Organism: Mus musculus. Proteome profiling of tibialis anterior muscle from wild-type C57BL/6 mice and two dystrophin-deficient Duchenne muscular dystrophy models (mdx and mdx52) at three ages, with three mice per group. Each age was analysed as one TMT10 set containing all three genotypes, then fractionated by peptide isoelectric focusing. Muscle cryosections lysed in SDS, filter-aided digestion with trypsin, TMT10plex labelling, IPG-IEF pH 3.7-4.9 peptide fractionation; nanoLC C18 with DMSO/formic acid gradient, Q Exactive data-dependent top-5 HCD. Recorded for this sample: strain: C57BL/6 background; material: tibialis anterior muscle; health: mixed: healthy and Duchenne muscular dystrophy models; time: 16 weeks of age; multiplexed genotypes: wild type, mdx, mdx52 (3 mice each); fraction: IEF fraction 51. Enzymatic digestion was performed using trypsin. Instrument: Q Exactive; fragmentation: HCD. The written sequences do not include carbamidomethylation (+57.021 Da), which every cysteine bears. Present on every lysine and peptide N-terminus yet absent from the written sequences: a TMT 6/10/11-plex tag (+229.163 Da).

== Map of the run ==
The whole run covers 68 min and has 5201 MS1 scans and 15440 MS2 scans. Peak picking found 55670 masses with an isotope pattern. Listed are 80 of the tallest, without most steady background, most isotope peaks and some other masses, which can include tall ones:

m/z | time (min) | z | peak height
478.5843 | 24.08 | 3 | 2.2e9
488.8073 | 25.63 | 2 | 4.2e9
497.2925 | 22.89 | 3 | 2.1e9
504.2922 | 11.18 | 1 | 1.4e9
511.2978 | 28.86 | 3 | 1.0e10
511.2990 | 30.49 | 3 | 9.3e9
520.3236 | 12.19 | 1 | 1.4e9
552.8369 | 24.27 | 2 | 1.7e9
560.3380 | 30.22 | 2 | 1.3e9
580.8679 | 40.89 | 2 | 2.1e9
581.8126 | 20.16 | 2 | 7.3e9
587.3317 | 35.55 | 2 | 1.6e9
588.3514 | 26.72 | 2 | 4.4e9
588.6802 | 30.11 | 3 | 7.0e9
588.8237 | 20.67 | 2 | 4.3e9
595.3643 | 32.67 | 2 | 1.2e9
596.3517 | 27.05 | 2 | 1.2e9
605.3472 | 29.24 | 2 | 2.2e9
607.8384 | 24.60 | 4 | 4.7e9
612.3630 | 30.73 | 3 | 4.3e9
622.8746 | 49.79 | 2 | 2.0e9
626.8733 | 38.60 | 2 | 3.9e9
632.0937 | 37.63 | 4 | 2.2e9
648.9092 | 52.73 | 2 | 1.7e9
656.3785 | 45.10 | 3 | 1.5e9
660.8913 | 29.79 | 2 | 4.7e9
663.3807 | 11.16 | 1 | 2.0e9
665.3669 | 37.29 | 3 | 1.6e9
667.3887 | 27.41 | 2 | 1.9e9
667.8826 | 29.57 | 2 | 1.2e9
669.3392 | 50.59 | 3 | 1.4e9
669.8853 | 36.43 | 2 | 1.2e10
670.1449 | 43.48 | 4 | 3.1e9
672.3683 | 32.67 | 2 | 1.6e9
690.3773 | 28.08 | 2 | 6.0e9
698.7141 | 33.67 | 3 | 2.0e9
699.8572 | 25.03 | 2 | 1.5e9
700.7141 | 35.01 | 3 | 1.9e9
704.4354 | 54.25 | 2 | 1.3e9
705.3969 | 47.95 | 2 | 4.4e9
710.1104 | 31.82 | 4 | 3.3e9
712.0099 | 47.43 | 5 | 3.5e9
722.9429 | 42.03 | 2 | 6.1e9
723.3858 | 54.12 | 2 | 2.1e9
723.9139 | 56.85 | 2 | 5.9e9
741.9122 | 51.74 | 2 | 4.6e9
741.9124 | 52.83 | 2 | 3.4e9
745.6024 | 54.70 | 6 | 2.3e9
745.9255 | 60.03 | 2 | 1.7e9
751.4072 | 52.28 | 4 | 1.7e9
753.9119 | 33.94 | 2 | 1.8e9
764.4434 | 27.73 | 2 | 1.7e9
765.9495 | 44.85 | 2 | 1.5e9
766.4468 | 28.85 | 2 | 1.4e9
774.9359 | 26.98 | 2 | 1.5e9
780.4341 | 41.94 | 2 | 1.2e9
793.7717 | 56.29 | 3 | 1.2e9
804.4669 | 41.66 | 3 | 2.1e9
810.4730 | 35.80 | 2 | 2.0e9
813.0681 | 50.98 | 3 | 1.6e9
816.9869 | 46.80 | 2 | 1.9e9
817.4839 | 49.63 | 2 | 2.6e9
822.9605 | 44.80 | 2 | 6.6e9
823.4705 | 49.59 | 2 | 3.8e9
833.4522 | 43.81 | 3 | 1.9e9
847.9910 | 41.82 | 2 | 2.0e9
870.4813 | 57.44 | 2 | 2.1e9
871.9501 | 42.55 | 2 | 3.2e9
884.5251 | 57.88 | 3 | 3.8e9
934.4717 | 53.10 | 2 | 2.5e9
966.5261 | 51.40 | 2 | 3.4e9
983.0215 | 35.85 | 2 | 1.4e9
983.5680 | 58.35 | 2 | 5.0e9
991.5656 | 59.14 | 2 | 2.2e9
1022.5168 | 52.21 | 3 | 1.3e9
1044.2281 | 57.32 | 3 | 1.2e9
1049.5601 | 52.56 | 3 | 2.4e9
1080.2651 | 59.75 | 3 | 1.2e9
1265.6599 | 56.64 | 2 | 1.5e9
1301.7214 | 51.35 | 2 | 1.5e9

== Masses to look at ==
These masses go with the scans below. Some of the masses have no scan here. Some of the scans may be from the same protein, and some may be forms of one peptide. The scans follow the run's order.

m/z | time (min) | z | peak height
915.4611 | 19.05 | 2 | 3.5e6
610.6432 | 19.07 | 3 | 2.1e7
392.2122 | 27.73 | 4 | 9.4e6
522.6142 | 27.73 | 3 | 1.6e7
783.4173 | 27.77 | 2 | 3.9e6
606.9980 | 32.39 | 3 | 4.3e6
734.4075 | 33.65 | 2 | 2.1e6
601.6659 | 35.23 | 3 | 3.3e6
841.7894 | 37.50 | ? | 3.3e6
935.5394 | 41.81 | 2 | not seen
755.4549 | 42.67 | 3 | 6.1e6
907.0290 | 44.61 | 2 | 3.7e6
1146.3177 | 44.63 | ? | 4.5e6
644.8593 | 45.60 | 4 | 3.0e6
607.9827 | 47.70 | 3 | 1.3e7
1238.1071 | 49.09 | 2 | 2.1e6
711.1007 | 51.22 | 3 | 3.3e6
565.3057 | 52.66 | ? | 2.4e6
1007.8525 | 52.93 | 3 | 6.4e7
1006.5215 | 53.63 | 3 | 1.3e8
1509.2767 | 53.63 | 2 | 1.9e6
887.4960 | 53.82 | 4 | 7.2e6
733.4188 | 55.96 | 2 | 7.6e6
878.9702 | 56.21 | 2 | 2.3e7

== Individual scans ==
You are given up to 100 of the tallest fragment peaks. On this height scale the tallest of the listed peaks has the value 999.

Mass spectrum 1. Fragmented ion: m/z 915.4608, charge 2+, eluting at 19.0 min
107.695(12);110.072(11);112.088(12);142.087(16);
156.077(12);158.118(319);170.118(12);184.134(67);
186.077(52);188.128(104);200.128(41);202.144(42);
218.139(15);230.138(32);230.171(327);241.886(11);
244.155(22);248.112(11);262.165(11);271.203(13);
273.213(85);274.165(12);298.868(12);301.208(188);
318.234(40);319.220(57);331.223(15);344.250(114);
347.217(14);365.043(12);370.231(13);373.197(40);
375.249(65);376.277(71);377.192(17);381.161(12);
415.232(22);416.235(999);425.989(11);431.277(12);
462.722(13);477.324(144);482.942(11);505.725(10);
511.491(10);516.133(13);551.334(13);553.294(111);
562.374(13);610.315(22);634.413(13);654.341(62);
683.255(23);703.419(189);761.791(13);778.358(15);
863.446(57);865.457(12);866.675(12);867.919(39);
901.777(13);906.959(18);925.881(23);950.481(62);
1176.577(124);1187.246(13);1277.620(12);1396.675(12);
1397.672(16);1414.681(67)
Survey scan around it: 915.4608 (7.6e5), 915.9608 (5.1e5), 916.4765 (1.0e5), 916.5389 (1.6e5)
Hits:
#1 AN[+0.9840]HTPESCPETK (confidence 0.99)
Explained peaks: 110.072 immonium H, 230.171 cleaved tag, 273.213 a1, 301.208 b1, 376.277 y1, 416.235 b2, 477.324 y2, 553.294 b3, 654.341 b4, 703.419 y4, 863.446 y5, 950.481 y6, 1176.577 y8, 1277.620 y9, 1396.675 y10-18, 1397.672 y10-18 isotope, 1414.681 y10

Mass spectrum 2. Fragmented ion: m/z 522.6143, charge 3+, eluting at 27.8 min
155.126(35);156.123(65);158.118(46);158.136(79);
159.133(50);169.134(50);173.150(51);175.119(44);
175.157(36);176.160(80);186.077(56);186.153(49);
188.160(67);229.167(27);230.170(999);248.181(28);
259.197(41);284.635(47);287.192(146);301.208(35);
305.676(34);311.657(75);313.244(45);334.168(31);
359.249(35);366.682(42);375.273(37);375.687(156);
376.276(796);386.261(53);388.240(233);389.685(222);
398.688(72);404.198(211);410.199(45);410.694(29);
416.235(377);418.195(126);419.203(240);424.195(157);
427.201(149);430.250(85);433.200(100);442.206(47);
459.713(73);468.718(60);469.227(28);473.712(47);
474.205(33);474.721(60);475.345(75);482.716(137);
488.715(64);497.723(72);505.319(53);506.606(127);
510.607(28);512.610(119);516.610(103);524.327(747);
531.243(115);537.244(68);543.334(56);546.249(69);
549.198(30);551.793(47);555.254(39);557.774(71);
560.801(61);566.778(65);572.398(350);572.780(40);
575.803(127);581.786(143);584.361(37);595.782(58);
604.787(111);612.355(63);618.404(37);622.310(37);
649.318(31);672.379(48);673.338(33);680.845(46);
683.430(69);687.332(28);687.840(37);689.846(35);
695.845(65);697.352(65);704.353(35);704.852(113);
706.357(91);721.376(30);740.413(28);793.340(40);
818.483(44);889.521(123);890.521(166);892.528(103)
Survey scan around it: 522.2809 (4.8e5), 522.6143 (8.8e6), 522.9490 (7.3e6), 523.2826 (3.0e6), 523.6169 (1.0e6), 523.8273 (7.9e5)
Hits:
#1 GEPVQSEPVK + a calcium ion in place of two protons (+37.947 Da) (site open) (confidence 0.90)
Explained peaks: 230.170 cleaved tag, 259.197 a1, 287.192 b1, 359.249 y1-17, 376.276 y1, 388.240 a2, 416.235 b2, 469.227 y6-17^2+, 475.345 y2, 516.610 parent-18^3+, 572.398 y3, 575.803 y8^2+, 584.361 a4, 612.355 b4, 721.376 y4-18, 740.413 b5

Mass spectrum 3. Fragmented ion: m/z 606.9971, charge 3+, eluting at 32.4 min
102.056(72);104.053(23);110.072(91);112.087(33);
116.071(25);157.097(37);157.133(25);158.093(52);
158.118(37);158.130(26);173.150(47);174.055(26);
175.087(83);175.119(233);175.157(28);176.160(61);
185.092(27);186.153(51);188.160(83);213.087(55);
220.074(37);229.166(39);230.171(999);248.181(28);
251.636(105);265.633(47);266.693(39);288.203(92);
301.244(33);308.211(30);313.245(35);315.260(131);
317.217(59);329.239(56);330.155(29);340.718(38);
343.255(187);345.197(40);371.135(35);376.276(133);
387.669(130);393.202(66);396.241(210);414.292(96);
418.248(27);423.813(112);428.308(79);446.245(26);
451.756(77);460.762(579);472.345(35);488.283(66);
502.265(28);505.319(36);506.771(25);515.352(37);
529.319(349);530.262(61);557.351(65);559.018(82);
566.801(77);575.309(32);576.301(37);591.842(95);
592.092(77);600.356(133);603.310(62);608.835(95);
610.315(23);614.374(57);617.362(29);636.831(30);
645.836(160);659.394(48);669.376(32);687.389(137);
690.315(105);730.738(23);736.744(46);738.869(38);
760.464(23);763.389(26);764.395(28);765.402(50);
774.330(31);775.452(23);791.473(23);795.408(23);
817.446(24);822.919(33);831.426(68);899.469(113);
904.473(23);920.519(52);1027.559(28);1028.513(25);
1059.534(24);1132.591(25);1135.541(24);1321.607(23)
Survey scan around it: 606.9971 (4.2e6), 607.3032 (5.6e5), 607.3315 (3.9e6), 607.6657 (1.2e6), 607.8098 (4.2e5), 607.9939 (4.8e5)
Hits:
#1 IADASPDEGW[+15.9949]KR (confidence 0.75)
Explained peaks: 102.056 immonium E, 112.087 immonium R-17, 158.093 y1-17, 175.119 y1, 230.171 cleaved tag, 266.693 y2^2+, 315.260 a1, 343.255 b1, 396.241 y4^2+, 414.292 b2, 451.756 y5-18^2+, 460.762 y5^2+, 515.352 y2-17, 529.319 b3, 566.801 y7^2+, 600.356 b4, 610.315 y8^2+, 617.362 internal-GW[+15.9949]K, 636.831 y9-18^2+, 645.836 y9^2+, 659.394 a5, 669.376 b5-18, 687.389 b5, 738.869 y11^2+, 791.473 y4, 899.469 b7, 920.519 y5, 1028.513 b8, 1132.591 y7

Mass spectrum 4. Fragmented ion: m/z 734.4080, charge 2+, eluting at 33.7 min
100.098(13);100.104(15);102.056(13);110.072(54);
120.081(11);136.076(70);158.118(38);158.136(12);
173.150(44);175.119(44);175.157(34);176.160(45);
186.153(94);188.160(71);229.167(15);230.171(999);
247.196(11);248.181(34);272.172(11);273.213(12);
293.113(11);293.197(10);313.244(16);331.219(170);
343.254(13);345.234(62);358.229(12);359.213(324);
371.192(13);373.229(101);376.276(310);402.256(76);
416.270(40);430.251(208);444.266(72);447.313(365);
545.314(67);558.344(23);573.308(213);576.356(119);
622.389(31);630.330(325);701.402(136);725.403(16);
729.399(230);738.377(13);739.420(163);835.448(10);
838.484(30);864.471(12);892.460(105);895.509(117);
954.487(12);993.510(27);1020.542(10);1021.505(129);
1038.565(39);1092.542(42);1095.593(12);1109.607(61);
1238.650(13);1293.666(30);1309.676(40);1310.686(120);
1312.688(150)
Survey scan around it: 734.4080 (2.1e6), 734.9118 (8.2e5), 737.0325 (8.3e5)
Hits:
#1 EAE[+14.0157]GVYEAK (confidence 0.90)
Explained peaks: 102.056 immonium E, 136.076 immonium Y, 230.171 cleaved tag, 293.113 internal-YE, 331.219 a1, 359.213 b1, 371.192 internal-AE[+14.0157]GV, 376.276 y1, 402.256 a2, 430.251 b2, 447.313 y2, 545.314 a3, 558.344 y3-18, 573.308 b3, 576.356 y3, 630.330 b4, 701.402 a5, 725.403 parent-18^2+, 729.399 b5, 739.420 y4, 838.484 y5, 864.471 a6, 892.460 b6, 895.509 y6, 993.510 a7, 1021.505 b7, 1038.565 y7, 1092.542 b8, 1109.607 y8

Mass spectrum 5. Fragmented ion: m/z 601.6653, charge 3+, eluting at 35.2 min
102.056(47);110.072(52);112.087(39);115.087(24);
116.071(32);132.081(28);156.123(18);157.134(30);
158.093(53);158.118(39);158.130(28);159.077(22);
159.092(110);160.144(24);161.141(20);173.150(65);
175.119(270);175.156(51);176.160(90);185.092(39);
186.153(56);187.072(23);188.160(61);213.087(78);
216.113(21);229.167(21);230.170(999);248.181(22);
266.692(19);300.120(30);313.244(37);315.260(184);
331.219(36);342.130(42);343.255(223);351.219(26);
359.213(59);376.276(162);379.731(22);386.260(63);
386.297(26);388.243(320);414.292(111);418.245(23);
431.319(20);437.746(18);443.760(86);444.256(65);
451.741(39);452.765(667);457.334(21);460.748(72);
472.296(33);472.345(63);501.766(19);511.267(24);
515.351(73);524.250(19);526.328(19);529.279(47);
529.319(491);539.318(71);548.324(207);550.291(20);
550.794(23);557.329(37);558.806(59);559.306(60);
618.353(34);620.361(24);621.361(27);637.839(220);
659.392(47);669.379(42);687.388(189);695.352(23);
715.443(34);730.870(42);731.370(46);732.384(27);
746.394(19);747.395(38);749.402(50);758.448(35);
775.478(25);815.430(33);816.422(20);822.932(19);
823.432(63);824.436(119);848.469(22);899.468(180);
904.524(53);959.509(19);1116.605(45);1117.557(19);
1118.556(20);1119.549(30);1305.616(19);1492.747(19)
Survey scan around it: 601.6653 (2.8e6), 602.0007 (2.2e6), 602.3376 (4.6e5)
Hits:
#1 IADASPDEGWKR (confidence 0.99)
Explained peaks: 102.056 immonium E, 112.087 immonium R-17, 158.093 y1-17, 159.077 internal-AS, 159.092 immonium W, 175.119 y1, 185.092 internal-SP, 187.072 internal-AD, 213.087 internal-PD, 230.170 cleaved tag, 266.692 y2^2+, 300.120 internal-SPD, 315.260 a1, 342.130 internal-PDE, 343.255 b1, 351.219 y3-17^2+, 379.731 y4-17^2+, 386.297 a2, 388.243 y4^2+, 414.292 b2, 443.760 y5-18^2+, 452.765 y5^2+, 501.766 y6-17^2+, 515.351 y2-17, 529.319 b3, 550.291 y7-17^2+, 550.794 y7-17^2+ isotope, 558.806 y7^2+, 559.306 y7^2+ isotope, 637.839 y9^2+, 659.392 a5, 669.379 b5-18, 687.388 b5, 695.352 y10^2+, 730.870 y11^2+, 731.370 y11^2+ isotope, 758.448 y4-17, 775.478 y4, 899.468 b7, 904.524 y5, 1116.605 y7

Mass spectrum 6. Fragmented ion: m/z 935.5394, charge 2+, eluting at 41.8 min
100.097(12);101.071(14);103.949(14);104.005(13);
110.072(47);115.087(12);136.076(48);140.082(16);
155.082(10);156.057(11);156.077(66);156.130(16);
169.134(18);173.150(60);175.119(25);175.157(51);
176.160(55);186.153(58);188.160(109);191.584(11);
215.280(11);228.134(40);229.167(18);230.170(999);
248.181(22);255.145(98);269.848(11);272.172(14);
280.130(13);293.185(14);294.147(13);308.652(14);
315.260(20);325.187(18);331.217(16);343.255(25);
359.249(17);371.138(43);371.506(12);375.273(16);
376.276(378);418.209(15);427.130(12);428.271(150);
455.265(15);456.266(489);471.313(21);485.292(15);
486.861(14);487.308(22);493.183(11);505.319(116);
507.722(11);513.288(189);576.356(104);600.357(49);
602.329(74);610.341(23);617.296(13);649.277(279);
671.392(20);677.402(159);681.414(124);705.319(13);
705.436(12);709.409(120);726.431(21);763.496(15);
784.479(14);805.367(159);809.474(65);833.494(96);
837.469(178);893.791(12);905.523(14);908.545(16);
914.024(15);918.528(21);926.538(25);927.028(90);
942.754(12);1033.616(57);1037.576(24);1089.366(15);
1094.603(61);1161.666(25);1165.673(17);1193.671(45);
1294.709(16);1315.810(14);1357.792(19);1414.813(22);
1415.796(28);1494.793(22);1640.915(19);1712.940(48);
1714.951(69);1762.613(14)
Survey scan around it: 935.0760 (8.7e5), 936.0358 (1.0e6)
Hits:
#1 PEGPVQVTGVTAEK (confidence 0.99)
Explained peaks: 101.071 immonium Q, 155.082 internal-GP, 228.134 internal-VQ, 230.170 cleaved tag, 325.187 internal-PVQ, 359.249 y1-17, 376.276 y1, 428.271 a2, 456.266 b2, 485.292 a3, 487.308 y2-18, 505.319 y2, 513.288 b3, 576.356 y3, 610.341 b4, 677.402 y4, 681.414 a5, 709.409 b5, 809.474 a6, 833.494 y6, 837.469 b6, 918.528 b7-18, 926.538 parent-18^2+, 927.028 parent-17^2+, 1033.616 y8, 1037.576 b8, 1094.603 b9, 1161.666 y9, 1165.673 a10, 1193.671 b10, 1357.792 y11, 1414.813 y12, 1494.793 b13

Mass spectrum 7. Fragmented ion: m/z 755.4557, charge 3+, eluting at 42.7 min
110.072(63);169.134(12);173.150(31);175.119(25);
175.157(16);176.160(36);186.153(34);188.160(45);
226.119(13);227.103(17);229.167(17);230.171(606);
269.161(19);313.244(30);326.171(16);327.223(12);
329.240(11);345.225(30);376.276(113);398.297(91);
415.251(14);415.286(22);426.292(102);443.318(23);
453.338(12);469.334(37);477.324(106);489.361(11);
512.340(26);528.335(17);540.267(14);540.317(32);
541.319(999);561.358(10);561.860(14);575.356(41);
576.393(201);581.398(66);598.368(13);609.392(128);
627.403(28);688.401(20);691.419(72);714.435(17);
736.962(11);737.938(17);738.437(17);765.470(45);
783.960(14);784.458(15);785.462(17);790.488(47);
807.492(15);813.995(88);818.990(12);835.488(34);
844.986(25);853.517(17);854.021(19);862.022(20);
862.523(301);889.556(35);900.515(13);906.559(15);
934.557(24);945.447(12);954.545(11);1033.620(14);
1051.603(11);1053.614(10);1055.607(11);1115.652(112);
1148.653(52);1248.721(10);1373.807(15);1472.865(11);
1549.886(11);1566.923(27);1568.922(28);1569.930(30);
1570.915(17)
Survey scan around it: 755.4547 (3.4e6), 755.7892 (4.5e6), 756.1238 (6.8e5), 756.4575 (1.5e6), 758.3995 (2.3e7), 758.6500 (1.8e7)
Hits:
#1 PVDPPGKPEVVDVTK (confidence 0.99)
Explained peaks: 227.103 internal-PE, 230.171 cleaved tag, 326.171 internal-PEV, 327.223 b1, 376.276 y1, 398.297 a2, 415.286 internal-GK, 426.292 b2, 477.324 y2, 512.340 internal-PGK, 540.267 internal-PEVVD, 541.319 b3, 575.356 b7^2+, 576.393 y3, 609.392 internal-PPGK, 688.401 b9^2+, 691.419 y4, 736.962 y9^2+, 737.938 b10^2+, 738.437 internal-PGKPE, 765.470 y10^2+, 790.488 y5, 813.995 y11^2+, 835.488 internal-PPGKPE, 844.986 b12^2+, 853.517 y12-18^2+, 854.021 y12-18^2+ isotope, 862.523 y12^2+, 889.556 y6, 1115.652 y8

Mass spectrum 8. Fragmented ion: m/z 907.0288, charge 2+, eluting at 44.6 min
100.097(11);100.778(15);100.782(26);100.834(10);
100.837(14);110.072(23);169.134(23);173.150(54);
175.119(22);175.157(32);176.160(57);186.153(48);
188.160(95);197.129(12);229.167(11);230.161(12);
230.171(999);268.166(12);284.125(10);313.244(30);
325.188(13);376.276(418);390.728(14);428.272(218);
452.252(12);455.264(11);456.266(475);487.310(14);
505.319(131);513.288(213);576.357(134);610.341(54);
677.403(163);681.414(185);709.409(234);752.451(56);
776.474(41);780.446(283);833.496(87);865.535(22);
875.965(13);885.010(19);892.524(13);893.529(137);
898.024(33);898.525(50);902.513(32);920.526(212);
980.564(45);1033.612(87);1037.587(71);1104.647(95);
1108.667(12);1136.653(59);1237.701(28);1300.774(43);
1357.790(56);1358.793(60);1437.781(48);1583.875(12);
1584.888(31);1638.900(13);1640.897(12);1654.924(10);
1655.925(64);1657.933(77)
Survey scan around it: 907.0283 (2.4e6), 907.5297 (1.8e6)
Hits:
#1 PEGPVAISGVTAEK (confidence 0.99)
Explained peaks: 169.134 internal-PV-28, 197.129 internal-PV, 230.171 cleaved tag, 268.166 internal-PVA, 284.125 internal-EGP, 325.188 internal-GPVA, 376.276 y1, 428.272 a2, 452.252 y7-17^2+, 456.266 b2, 487.310 y2-18, 505.319 y2, 513.288 b3, 576.357 y3, 610.341 b4, 677.403 y4, 681.414 a5, 709.409 b5, 752.451 a6, 776.474 y5, 780.446 b6, 833.496 y6, 865.535 a7, 893.529 b7, 898.024 parent-18^2+, 898.525 parent-18^2+ isotope, 902.513 y7-18, 920.526 y7, 980.564 b8, 1033.612 y8, 1037.587 b9, 1104.647 y9, 1136.653 b10, 1237.701 b11, 1300.774 y11, 1357.790 y12, 1358.793 y12 isotope, 1437.781 b13

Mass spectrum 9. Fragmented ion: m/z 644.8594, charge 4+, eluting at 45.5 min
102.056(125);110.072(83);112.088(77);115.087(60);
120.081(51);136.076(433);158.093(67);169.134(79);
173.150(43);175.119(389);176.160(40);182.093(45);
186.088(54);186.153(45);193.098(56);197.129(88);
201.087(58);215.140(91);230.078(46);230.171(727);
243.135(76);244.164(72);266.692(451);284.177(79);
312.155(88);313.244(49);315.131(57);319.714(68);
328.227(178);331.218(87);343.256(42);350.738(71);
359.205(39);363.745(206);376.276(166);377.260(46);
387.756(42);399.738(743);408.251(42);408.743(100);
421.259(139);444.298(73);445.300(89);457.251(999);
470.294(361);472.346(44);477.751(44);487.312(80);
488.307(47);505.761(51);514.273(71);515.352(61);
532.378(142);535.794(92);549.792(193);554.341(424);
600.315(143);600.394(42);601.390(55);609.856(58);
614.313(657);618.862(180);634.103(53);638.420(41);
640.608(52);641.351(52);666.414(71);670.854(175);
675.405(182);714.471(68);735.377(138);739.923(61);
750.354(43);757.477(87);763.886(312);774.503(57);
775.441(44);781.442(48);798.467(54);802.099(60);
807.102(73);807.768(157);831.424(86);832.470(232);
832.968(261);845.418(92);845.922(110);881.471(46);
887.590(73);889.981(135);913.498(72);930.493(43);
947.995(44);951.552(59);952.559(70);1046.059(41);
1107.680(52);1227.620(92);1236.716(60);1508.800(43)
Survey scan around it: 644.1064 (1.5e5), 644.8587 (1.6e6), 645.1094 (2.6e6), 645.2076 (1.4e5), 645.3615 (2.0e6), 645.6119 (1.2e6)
Hits:
#1 TRPVDDGGAEIEGYILEKR (confidence 0.99)
Explained peaks: 102.056 immonium E, 112.088 immonium R-17, 136.076 immonium Y, 158.093 y1-17, 169.134 internal-PV-28, 175.119 y1, 186.088 internal-GGA, 197.129 internal-PV, 201.087 internal-AE, 215.140 internal-EI-28, 230.078 internal-DGG, 230.171 cleaved tag, 243.135 internal-EI, 244.164 b2^2+, 266.692 y2^2+, 284.177 b3-17^2+, 312.155 internal-PVD, 315.131 internal-GGAE, 331.218 b1, 387.756 y4^2+, 399.738 b5^2+, 444.298 y5^2+, 457.251 b6^2+, 470.294 b2-17, 487.312 internal-EK, 505.761 b8-17^2+, 514.273 b8^2+, 515.352 y2-17, 532.378 y2, 549.792 b9^2+, 554.341 y7^2+, 600.394 internal-LEK, 609.856 y8-18^2+, 614.313 b10^2+, 618.862 y8^2+, 640.608 parent-17^4+, 666.414 b4-17, 670.854 b11^2+, 675.405 y9^2+, 735.377 b12^2+, 739.923 y10^2+, 757.477 y4-17, 763.886 b13^2+, 774.503 y4, 775.441 y11^2+, 781.442 b5-17, 798.467 b5, 832.470 y13^2+, 832.968 y13^2+ isotope, 845.418 b14^2+, 845.922 b14^2+ isotope, 881.471 y14-17^2+, 887.590 y5, 889.981 y14^2+, 913.498 b6, 1107.680 y7, 1227.620 b10, 1236.716 y8

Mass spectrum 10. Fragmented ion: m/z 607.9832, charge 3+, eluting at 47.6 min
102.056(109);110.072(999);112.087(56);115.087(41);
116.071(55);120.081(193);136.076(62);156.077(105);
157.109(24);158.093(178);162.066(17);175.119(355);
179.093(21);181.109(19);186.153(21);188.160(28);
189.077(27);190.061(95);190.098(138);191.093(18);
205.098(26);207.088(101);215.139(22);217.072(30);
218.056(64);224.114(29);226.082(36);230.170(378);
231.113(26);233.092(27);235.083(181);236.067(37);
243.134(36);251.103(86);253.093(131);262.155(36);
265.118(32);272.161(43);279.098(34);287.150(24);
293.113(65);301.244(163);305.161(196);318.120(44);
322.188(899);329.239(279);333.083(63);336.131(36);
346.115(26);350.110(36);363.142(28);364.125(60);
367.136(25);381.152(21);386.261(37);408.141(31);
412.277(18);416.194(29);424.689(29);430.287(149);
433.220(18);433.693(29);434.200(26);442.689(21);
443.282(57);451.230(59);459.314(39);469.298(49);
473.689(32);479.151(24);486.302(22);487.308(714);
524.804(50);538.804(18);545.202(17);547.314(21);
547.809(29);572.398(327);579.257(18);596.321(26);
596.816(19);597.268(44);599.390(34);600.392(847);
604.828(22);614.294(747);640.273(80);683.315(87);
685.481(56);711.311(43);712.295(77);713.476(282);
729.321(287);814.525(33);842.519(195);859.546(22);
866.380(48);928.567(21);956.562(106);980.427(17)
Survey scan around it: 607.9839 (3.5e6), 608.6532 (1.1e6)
Hits:
#1 VTGLLENHN[+0.9840]YEFR (confidence 0.99)
Explained peaks: 102.056 immonium E, 110.072 immonium H, 112.087 immonium R-17, 120.081 immonium F, 136.076 immonium Y, 157.109 y1-18, 158.093 y1-17, 175.119 y1, 215.139 internal-LE-28, 230.170 cleaved tag, 243.134 internal-LE, 251.103 internal-N[+0.9840]Y-28, 253.093 internal-HN[+0.9840], 265.118 internal-YE-28, 272.161 internal-TGL, 279.098 internal-N[+0.9840]Y, 293.113 internal-YE, 301.244 a1, 305.161 y2-17, 322.188 y2, 329.239 b1, 363.142 internal-ENH-18, 367.136 internal-NHN[+0.9840], 381.152 internal-ENH, 408.141 internal-N[+0.9840]YE, 412.277 b2-18, 424.689 y6-18^2+, 430.287 b2, 433.220 y3-18, 433.693 y6^2+, 434.200 y3-17, 451.230 y3, 459.314 a3, 469.298 b3-18, 487.308 b3, 538.804 b8-17^2+, 545.202 internal-HN[+0.9840]YE, 547.314 b8^2+, 572.398 a4, 597.268 y4-17, 600.392 b4, 604.828 b9^2+, 614.294 y4, 685.481 a5, 711.311 y5-18, 712.295 y5-17, 713.476 b5, 729.321 y5, 814.525 a6, 842.519 b6, 866.380 y6, 928.567 a7, 956.562 b7, 980.427 y7

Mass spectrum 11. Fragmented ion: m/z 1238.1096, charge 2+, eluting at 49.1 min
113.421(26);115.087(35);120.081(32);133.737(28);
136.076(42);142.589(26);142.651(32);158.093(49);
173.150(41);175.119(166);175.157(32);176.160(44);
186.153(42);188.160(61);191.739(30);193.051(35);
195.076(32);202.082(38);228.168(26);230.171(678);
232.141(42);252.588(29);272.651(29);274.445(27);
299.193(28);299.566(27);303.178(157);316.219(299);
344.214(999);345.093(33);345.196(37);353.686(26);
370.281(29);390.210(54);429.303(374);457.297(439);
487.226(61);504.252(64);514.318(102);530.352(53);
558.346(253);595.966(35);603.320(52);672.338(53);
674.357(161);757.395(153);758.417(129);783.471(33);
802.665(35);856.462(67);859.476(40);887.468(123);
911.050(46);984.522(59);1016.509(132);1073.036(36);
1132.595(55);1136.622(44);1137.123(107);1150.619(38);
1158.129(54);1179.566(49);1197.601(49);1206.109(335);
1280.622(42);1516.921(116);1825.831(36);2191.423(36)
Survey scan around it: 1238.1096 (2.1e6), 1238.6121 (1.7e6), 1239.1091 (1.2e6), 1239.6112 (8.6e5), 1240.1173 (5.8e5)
Hits:
#1 NLTE[+14.0157]GEEYTFQVM[+15.9949]AVNSAGR (confidence 0.85)
Explained peaks: 120.081 immonium F, 136.076 immonium Y, 158.093 y1-17, 175.119 y1, 202.082 internal-NS, 230.171 cleaved tag, 232.141 y2, 303.178 y3, 316.219 a1, 344.214 b1, 390.210 y4, 429.303 a2, 457.297 b2, 487.226 y5-17, 504.252 y5, 530.352 a3, 558.346 b3, 603.320 y6, 674.357 y7, 757.395 y8-64, 856.462 y9-64, 859.476 a6, 887.468 b6, 984.522 y10-64, 1016.509 b7, 1179.566 b8, 1206.109 parent-64^2+, 1280.622 b9

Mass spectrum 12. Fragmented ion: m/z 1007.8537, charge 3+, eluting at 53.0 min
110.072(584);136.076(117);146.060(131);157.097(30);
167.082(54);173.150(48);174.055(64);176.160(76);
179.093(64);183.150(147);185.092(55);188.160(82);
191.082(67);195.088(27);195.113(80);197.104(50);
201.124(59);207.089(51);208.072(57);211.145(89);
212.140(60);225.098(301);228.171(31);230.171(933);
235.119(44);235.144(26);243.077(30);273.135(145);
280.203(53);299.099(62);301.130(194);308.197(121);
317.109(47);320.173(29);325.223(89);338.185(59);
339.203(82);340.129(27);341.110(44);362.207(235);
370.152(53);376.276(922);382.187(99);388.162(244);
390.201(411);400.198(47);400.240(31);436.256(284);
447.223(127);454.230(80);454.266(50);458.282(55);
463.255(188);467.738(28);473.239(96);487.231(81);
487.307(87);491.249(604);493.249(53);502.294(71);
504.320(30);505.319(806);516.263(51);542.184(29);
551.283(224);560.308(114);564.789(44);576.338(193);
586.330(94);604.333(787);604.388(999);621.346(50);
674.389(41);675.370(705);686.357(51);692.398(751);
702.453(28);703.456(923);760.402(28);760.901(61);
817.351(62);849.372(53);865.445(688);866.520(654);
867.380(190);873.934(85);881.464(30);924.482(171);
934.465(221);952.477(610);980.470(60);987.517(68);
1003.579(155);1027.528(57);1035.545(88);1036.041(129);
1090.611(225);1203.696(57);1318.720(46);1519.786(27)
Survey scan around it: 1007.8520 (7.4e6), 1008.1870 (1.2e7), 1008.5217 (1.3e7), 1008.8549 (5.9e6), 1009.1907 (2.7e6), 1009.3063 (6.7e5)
Hits:
#1 CTLAW[+3.9949]SPPLQDGGSDISHYVVEK (confidence 0.90)
Explained peaks: 110.072 immonium H, 136.076 immonium Y, 157.097 internal-SP-28, 167.082 internal-SP-18, 183.150 internal-PL-28, 185.092 internal-SP, 195.113 internal-PP, 197.104 internal-SH-28, 201.124 internal-IS, 207.089 internal-SH-18, 211.145 internal-PL, 225.098 internal-SH, 230.171 cleaved tag, 273.135 internal-HY-28, 301.130 internal-HY, 308.197 internal-PPL, 317.109 internal-DGGS, 320.173 internal-ISH-18, 338.185 internal-ISH, 339.203 internal-PLQ, 362.207 a1, 370.152 internal-SHY-18, 376.276 y1, 388.162 internal-SHY, 390.201 b1, 400.198 internal-HYV, 436.256 internal-PPLQ, 454.230 internal-PLQD, 463.255 a2, 473.239 b2-18, 487.231 internal-SHYV, 487.307 y2-18, 491.249 b2, 502.294 y6^2+, 505.319 y2, 551.283 internal-PPLQD, 576.338 a3, 604.333 b3, 604.388 y3, 675.370 b4, 703.456 y4, 760.402 y12^2+, 865.445 b5, 866.520 y5, 924.482 a6, 934.465 b6-18, 952.477 b6, 1003.579 y6, 1035.545 y17^2+, 1036.041 y17^2+ isotope, 1090.611 y7, 1203.696 y8, 1318.720 y9, 1519.786 y12

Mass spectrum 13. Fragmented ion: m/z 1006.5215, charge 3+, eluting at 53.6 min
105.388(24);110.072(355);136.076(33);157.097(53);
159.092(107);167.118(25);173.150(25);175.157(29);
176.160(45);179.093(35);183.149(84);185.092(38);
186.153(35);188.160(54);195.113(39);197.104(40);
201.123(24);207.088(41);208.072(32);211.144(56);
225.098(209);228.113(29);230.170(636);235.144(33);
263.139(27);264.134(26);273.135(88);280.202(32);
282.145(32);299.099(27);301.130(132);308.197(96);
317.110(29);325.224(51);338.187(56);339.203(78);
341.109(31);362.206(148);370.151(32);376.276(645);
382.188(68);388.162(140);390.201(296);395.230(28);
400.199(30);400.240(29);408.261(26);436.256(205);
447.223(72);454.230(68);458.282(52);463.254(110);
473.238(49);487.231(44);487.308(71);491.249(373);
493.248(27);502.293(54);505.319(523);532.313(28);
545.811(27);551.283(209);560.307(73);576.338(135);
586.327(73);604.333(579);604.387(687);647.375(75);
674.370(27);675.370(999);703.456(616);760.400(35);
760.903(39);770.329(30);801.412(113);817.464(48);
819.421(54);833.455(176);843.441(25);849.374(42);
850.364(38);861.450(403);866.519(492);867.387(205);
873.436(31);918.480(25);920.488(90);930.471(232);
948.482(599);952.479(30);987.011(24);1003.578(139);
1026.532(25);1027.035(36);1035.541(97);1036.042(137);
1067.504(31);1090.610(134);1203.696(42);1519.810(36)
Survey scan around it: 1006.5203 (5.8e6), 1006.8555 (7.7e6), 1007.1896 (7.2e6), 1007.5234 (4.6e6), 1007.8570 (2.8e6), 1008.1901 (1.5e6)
Against scan 12, the neutral mass is about 4.00 Da lighter. The peaks in common include that scan's y5, y6, y6^2+, y7, y8, y12, y12^2+ and y17^2+. Shifted by that mass: scan 12's b5 to 861.450, b6 to 948.482.
Hits:
#1 CTLAWSPPLQDGGSDISHYVVEK (confidence 0.99)
Explained peaks: 110.072 immonium H, 136.076 immonium Y, 157.097 internal-SP-28, 159.092 immonium W, 167.118 internal-PP-28, 183.149 internal-PL-28, 185.092 internal-SP, 195.113 internal-PP, 197.104 internal-SH-28, 201.123 internal-IS, 207.088 internal-SH-18, 211.144 internal-PL, 225.098 internal-SH, 230.170 cleaved tag, 235.144 internal-YV-28, 263.139 internal-YV, 264.134 internal-SPP-18, 273.135 internal-HY-28, 282.145 internal-SPP, 301.130 internal-HY, 308.197 internal-PPL, 317.110 internal-DGGS, 339.203 internal-PLQ, 362.206 a1, 370.151 internal-SHY-18, 376.276 y1, 388.162 internal-SHY, 390.201 b1, 395.230 internal-SPPL, 400.199 internal-HYV, 436.256 internal-PPLQ, 454.230 internal-PLQD, 463.254 a2, 473.238 b2-18, 487.231 internal-SHYV, 487.308 y2-18, 491.249 b2, 502.293 y6^2+, 505.319 y2, 545.811 y7^2+, 551.283 internal-PPLQD, 576.338 a3, 586.327 b3-18, 604.333 b3, 604.387 y3, 647.375 a4, 675.370 b4, 703.456 y4, 760.400 y12^2+, 760.903 y12^2+ isotope, 833.455 a5, 843.441 b5-18, 861.450 b5, 866.519 y5, 873.436 y14-17^2+, 920.488 a6, 930.471 b6-18, 948.482 b6, 987.011 y16^2+, 1003.578 y6, 1026.532 y17-18^2+, 1027.035 y17-17^2+, 1035.541 y17^2+, 1036.042 y17^2+ isotope, 1090.610 y7, 1203.696 y8, 1519.810 y12

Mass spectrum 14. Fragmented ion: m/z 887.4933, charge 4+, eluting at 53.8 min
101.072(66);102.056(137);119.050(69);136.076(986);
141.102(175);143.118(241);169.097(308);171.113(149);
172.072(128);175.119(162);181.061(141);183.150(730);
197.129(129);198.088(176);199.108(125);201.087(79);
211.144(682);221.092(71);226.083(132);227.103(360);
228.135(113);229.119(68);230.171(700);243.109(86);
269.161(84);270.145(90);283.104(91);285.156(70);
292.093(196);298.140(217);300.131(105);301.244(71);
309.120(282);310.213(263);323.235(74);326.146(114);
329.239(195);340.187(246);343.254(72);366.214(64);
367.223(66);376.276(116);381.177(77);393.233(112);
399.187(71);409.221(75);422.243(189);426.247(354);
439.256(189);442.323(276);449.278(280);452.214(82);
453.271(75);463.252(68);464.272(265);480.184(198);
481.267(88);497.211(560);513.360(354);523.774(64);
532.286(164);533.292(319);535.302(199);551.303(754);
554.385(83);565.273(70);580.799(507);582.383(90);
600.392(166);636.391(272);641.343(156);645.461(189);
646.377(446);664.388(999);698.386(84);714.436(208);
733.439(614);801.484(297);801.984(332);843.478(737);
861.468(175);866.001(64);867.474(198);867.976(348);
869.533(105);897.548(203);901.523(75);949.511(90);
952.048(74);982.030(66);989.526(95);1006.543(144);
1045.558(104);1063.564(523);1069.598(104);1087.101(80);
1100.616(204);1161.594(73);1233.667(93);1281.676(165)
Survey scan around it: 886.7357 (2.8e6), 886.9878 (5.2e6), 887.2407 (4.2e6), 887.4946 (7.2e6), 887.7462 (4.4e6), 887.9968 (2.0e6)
Hits:
#1 VLASNEYGIGLPAETAEPVKVSEPPLPPGR with an M+1 precursor (confidence 0.90)
Explained peaks: 102.056 immonium E, 136.076 immonium Y, 175.119 y1, 228.135 internal-GIG, 230.171 cleaved tag, 298.140 internal-PAE, 301.244 a1, 329.239 b1, 367.223 y7^2+, 399.187 internal-PAET, 409.221 y4-17, 426.247 y4, 442.323 b2, 513.360 b3, 554.385 internal-PVK, 582.383 b4-18, 600.392 b4, 714.436 b5, 733.439 y7, 801.484 y13^2+, 801.984 y13^2+ isotope, 843.478 b6, 866.001 y14^2+, 869.533 internal-PVKVSE, 901.523 y15^2+, 949.511 y9, 952.048 y16^2+, 1006.543 b7, 1045.558 b8-18, 1063.564 b8, 1100.616 y19^2+, 1233.667 b10

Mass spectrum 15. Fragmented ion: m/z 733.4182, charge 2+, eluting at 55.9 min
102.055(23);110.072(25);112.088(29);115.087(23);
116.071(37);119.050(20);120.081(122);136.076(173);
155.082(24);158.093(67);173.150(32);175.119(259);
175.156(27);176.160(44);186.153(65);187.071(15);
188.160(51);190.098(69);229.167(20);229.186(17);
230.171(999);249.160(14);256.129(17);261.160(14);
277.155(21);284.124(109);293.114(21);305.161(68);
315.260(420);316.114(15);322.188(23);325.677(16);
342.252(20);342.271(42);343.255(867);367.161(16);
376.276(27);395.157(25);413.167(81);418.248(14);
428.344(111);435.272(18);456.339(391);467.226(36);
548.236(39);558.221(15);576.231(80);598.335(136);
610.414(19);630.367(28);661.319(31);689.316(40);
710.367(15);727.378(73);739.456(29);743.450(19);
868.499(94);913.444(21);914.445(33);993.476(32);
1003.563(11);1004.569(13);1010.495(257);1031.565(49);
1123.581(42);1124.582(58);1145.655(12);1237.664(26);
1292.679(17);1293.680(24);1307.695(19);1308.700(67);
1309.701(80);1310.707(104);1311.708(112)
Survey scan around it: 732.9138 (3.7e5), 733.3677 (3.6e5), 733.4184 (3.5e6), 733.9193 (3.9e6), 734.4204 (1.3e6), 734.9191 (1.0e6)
Hits:
#1 LIPGQ[+0.9840]EYIFR (confidence 0.99)
Explained peaks: 102.055 immonium E, 112.088 immonium R-17, 120.081 immonium F, 136.076 immonium Y, 155.082 internal-PG, 158.093 y1-17, 175.119 y1, 187.071 internal-GQ[+0.9840], 230.171 cleaved tag, 249.160 internal-YI-28, 261.160 internal-IF, 277.155 internal-YI, 284.124 internal-PGQ[+0.9840], 293.114 internal-EY, 305.161 y2-17, 315.260 a1, 316.114 internal-GQ[+0.9840]E, 322.188 y2, 343.255 b1, 413.167 internal-PGQ[+0.9840]E, 418.248 y3-17, 428.344 a2, 435.272 y3, 456.339 b2, 576.231 internal-PGQ[+0.9840]EY, 598.335 y4, 610.414 b4, 689.316 internal-PGQ[+0.9840]EYI, 727.378 y5, 739.456 b5, 868.499 b6, 913.444 y7, 993.476 y8-17, 1003.563 a7, 1004.569 a7 isotope, 1010.495 y8, 1031.565 b7, 1123.581 y9, 1124.582 y9 isotope

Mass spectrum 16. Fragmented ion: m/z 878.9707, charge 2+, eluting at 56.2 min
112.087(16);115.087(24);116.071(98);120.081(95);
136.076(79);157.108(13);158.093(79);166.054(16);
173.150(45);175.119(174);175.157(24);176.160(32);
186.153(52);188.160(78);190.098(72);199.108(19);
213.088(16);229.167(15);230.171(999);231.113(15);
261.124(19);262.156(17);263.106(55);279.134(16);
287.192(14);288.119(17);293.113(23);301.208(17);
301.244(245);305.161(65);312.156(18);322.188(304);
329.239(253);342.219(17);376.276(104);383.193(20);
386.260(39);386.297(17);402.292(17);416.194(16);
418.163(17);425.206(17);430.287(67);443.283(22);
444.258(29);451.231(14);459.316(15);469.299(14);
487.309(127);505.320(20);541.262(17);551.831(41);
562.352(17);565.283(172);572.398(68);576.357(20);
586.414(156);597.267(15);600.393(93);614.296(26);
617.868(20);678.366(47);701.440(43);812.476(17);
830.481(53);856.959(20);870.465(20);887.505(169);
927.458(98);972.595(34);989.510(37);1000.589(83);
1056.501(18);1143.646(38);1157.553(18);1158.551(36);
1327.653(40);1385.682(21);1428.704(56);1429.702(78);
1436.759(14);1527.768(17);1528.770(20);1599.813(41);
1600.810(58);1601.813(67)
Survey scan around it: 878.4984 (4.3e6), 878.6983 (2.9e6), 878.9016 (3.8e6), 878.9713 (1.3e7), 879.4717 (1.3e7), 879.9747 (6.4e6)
Hits:
#1 VTGLTEGLE[+14.0157]YEFR (confidence 0.90)
Explained peaks: 112.087 immonium R-17, 120.081 immonium F, 136.076 immonium Y, 157.108 y1-18, 158.093 y1-17, 175.119 y1, 230.171 cleaved tag, 288.119 internal-TEG, 293.113 internal-YE, 301.244 a1, 305.161 y2-17, 322.188 y2, 329.239 b1, 402.292 a2, 430.287 b2, 451.231 y3, 459.316 a3, 469.299 b3-18, 487.309 b3, 572.398 a4, 597.267 y4-17, 600.393 b4, 614.296 y4, 701.440 b5, 812.476 b6-18, 830.481 b6, 870.465 parent-17^2+, 887.505 b7, 927.458 y7, 972.595 a8, 1000.589 b8, 1056.501 y8, 1143.646 b9, 1157.553 y9, 1327.653 y11, 1428.704 y12, 1429.702 y12 isotope

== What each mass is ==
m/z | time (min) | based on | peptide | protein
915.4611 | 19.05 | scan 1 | AN[+0.9840]HTPESCPETK | Ttn
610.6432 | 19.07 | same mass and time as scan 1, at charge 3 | AN[+0.9840]HTPESCPETK | Ttn
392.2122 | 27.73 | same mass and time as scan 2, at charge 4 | GEPVQSEPVK, carrying a calcium ion in place of two protons (+37.947 Da) at an undetermined site | Ttn
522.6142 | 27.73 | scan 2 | GEPVQSEPVK and a calcium ion in place of two protons (+37.947 Da), position not fixed by the fragments | Ttn
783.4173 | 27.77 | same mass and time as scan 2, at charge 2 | GEPVQSEPVK and a calcium ion in place of two protons (+37.947 Da), position not fixed by the fragments | Ttn
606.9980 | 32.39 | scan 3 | IADASPDEGW[+15.9949]KR (uncertain) | Ttn, if the peptide is right
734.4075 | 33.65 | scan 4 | EAE[+14.0157]GVYEAK | Ttn
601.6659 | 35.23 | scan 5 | IADASPDEGWKR | Ttn
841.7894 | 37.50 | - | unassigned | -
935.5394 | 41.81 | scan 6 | PEGPVQVTGVTAEK | Ttn
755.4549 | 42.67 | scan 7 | PVDPPGKPEVVDVTK | Ttn
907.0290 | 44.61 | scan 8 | PEGPVAISGVTAEK | Ttn
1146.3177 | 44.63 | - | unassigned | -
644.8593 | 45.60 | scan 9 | TRPVDDGGAEIEGYILEKR | Ttn
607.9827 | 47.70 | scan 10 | VTGLLENHN[+0.9840]YEFR | Ttn
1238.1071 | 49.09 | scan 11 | NLTE[+14.0157]GEEYTFQVM[+15.9949]AVNSAGR | Ttn
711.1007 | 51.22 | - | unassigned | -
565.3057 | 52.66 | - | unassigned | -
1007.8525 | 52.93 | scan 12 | CTLAW[+3.9949]SPPLQDGGSDISHYVVEK | Ttn
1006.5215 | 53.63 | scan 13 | CTLAWSPPLQDGGSDISHYVVEK | Ttn
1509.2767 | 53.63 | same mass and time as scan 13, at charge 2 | CTLAWSPPLQDGGSDISHYVVEK | Ttn
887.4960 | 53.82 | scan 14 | VLASNEYGIGLPAETAEPVKVSEPPLPPGR with an M+1 precursor | Ttn
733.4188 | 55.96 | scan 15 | LIPGQ[+0.9840]EYIFR | Ttn
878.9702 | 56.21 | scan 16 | VTGLTEGLE[+14.0157]YEFR | Ttn

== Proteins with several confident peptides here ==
- Scans 1, 2, 4, 5, 6, 7, 8, 9, 10, 11, 12, 13, 14, 15 and 16: 14 peptides of Titin (Ttn, A2ASS6). These scans cover residues 18951-18962, 20328-20339, 20675-20683, 20845-20854, 20978-20992, 22026-22038, 22344-22353, 22815-22834, 24429-24442, 24587-24599, 25511-25547, 26712-26730 and 27061-27090 of its 35213 residues. Scan 3 may belong here too.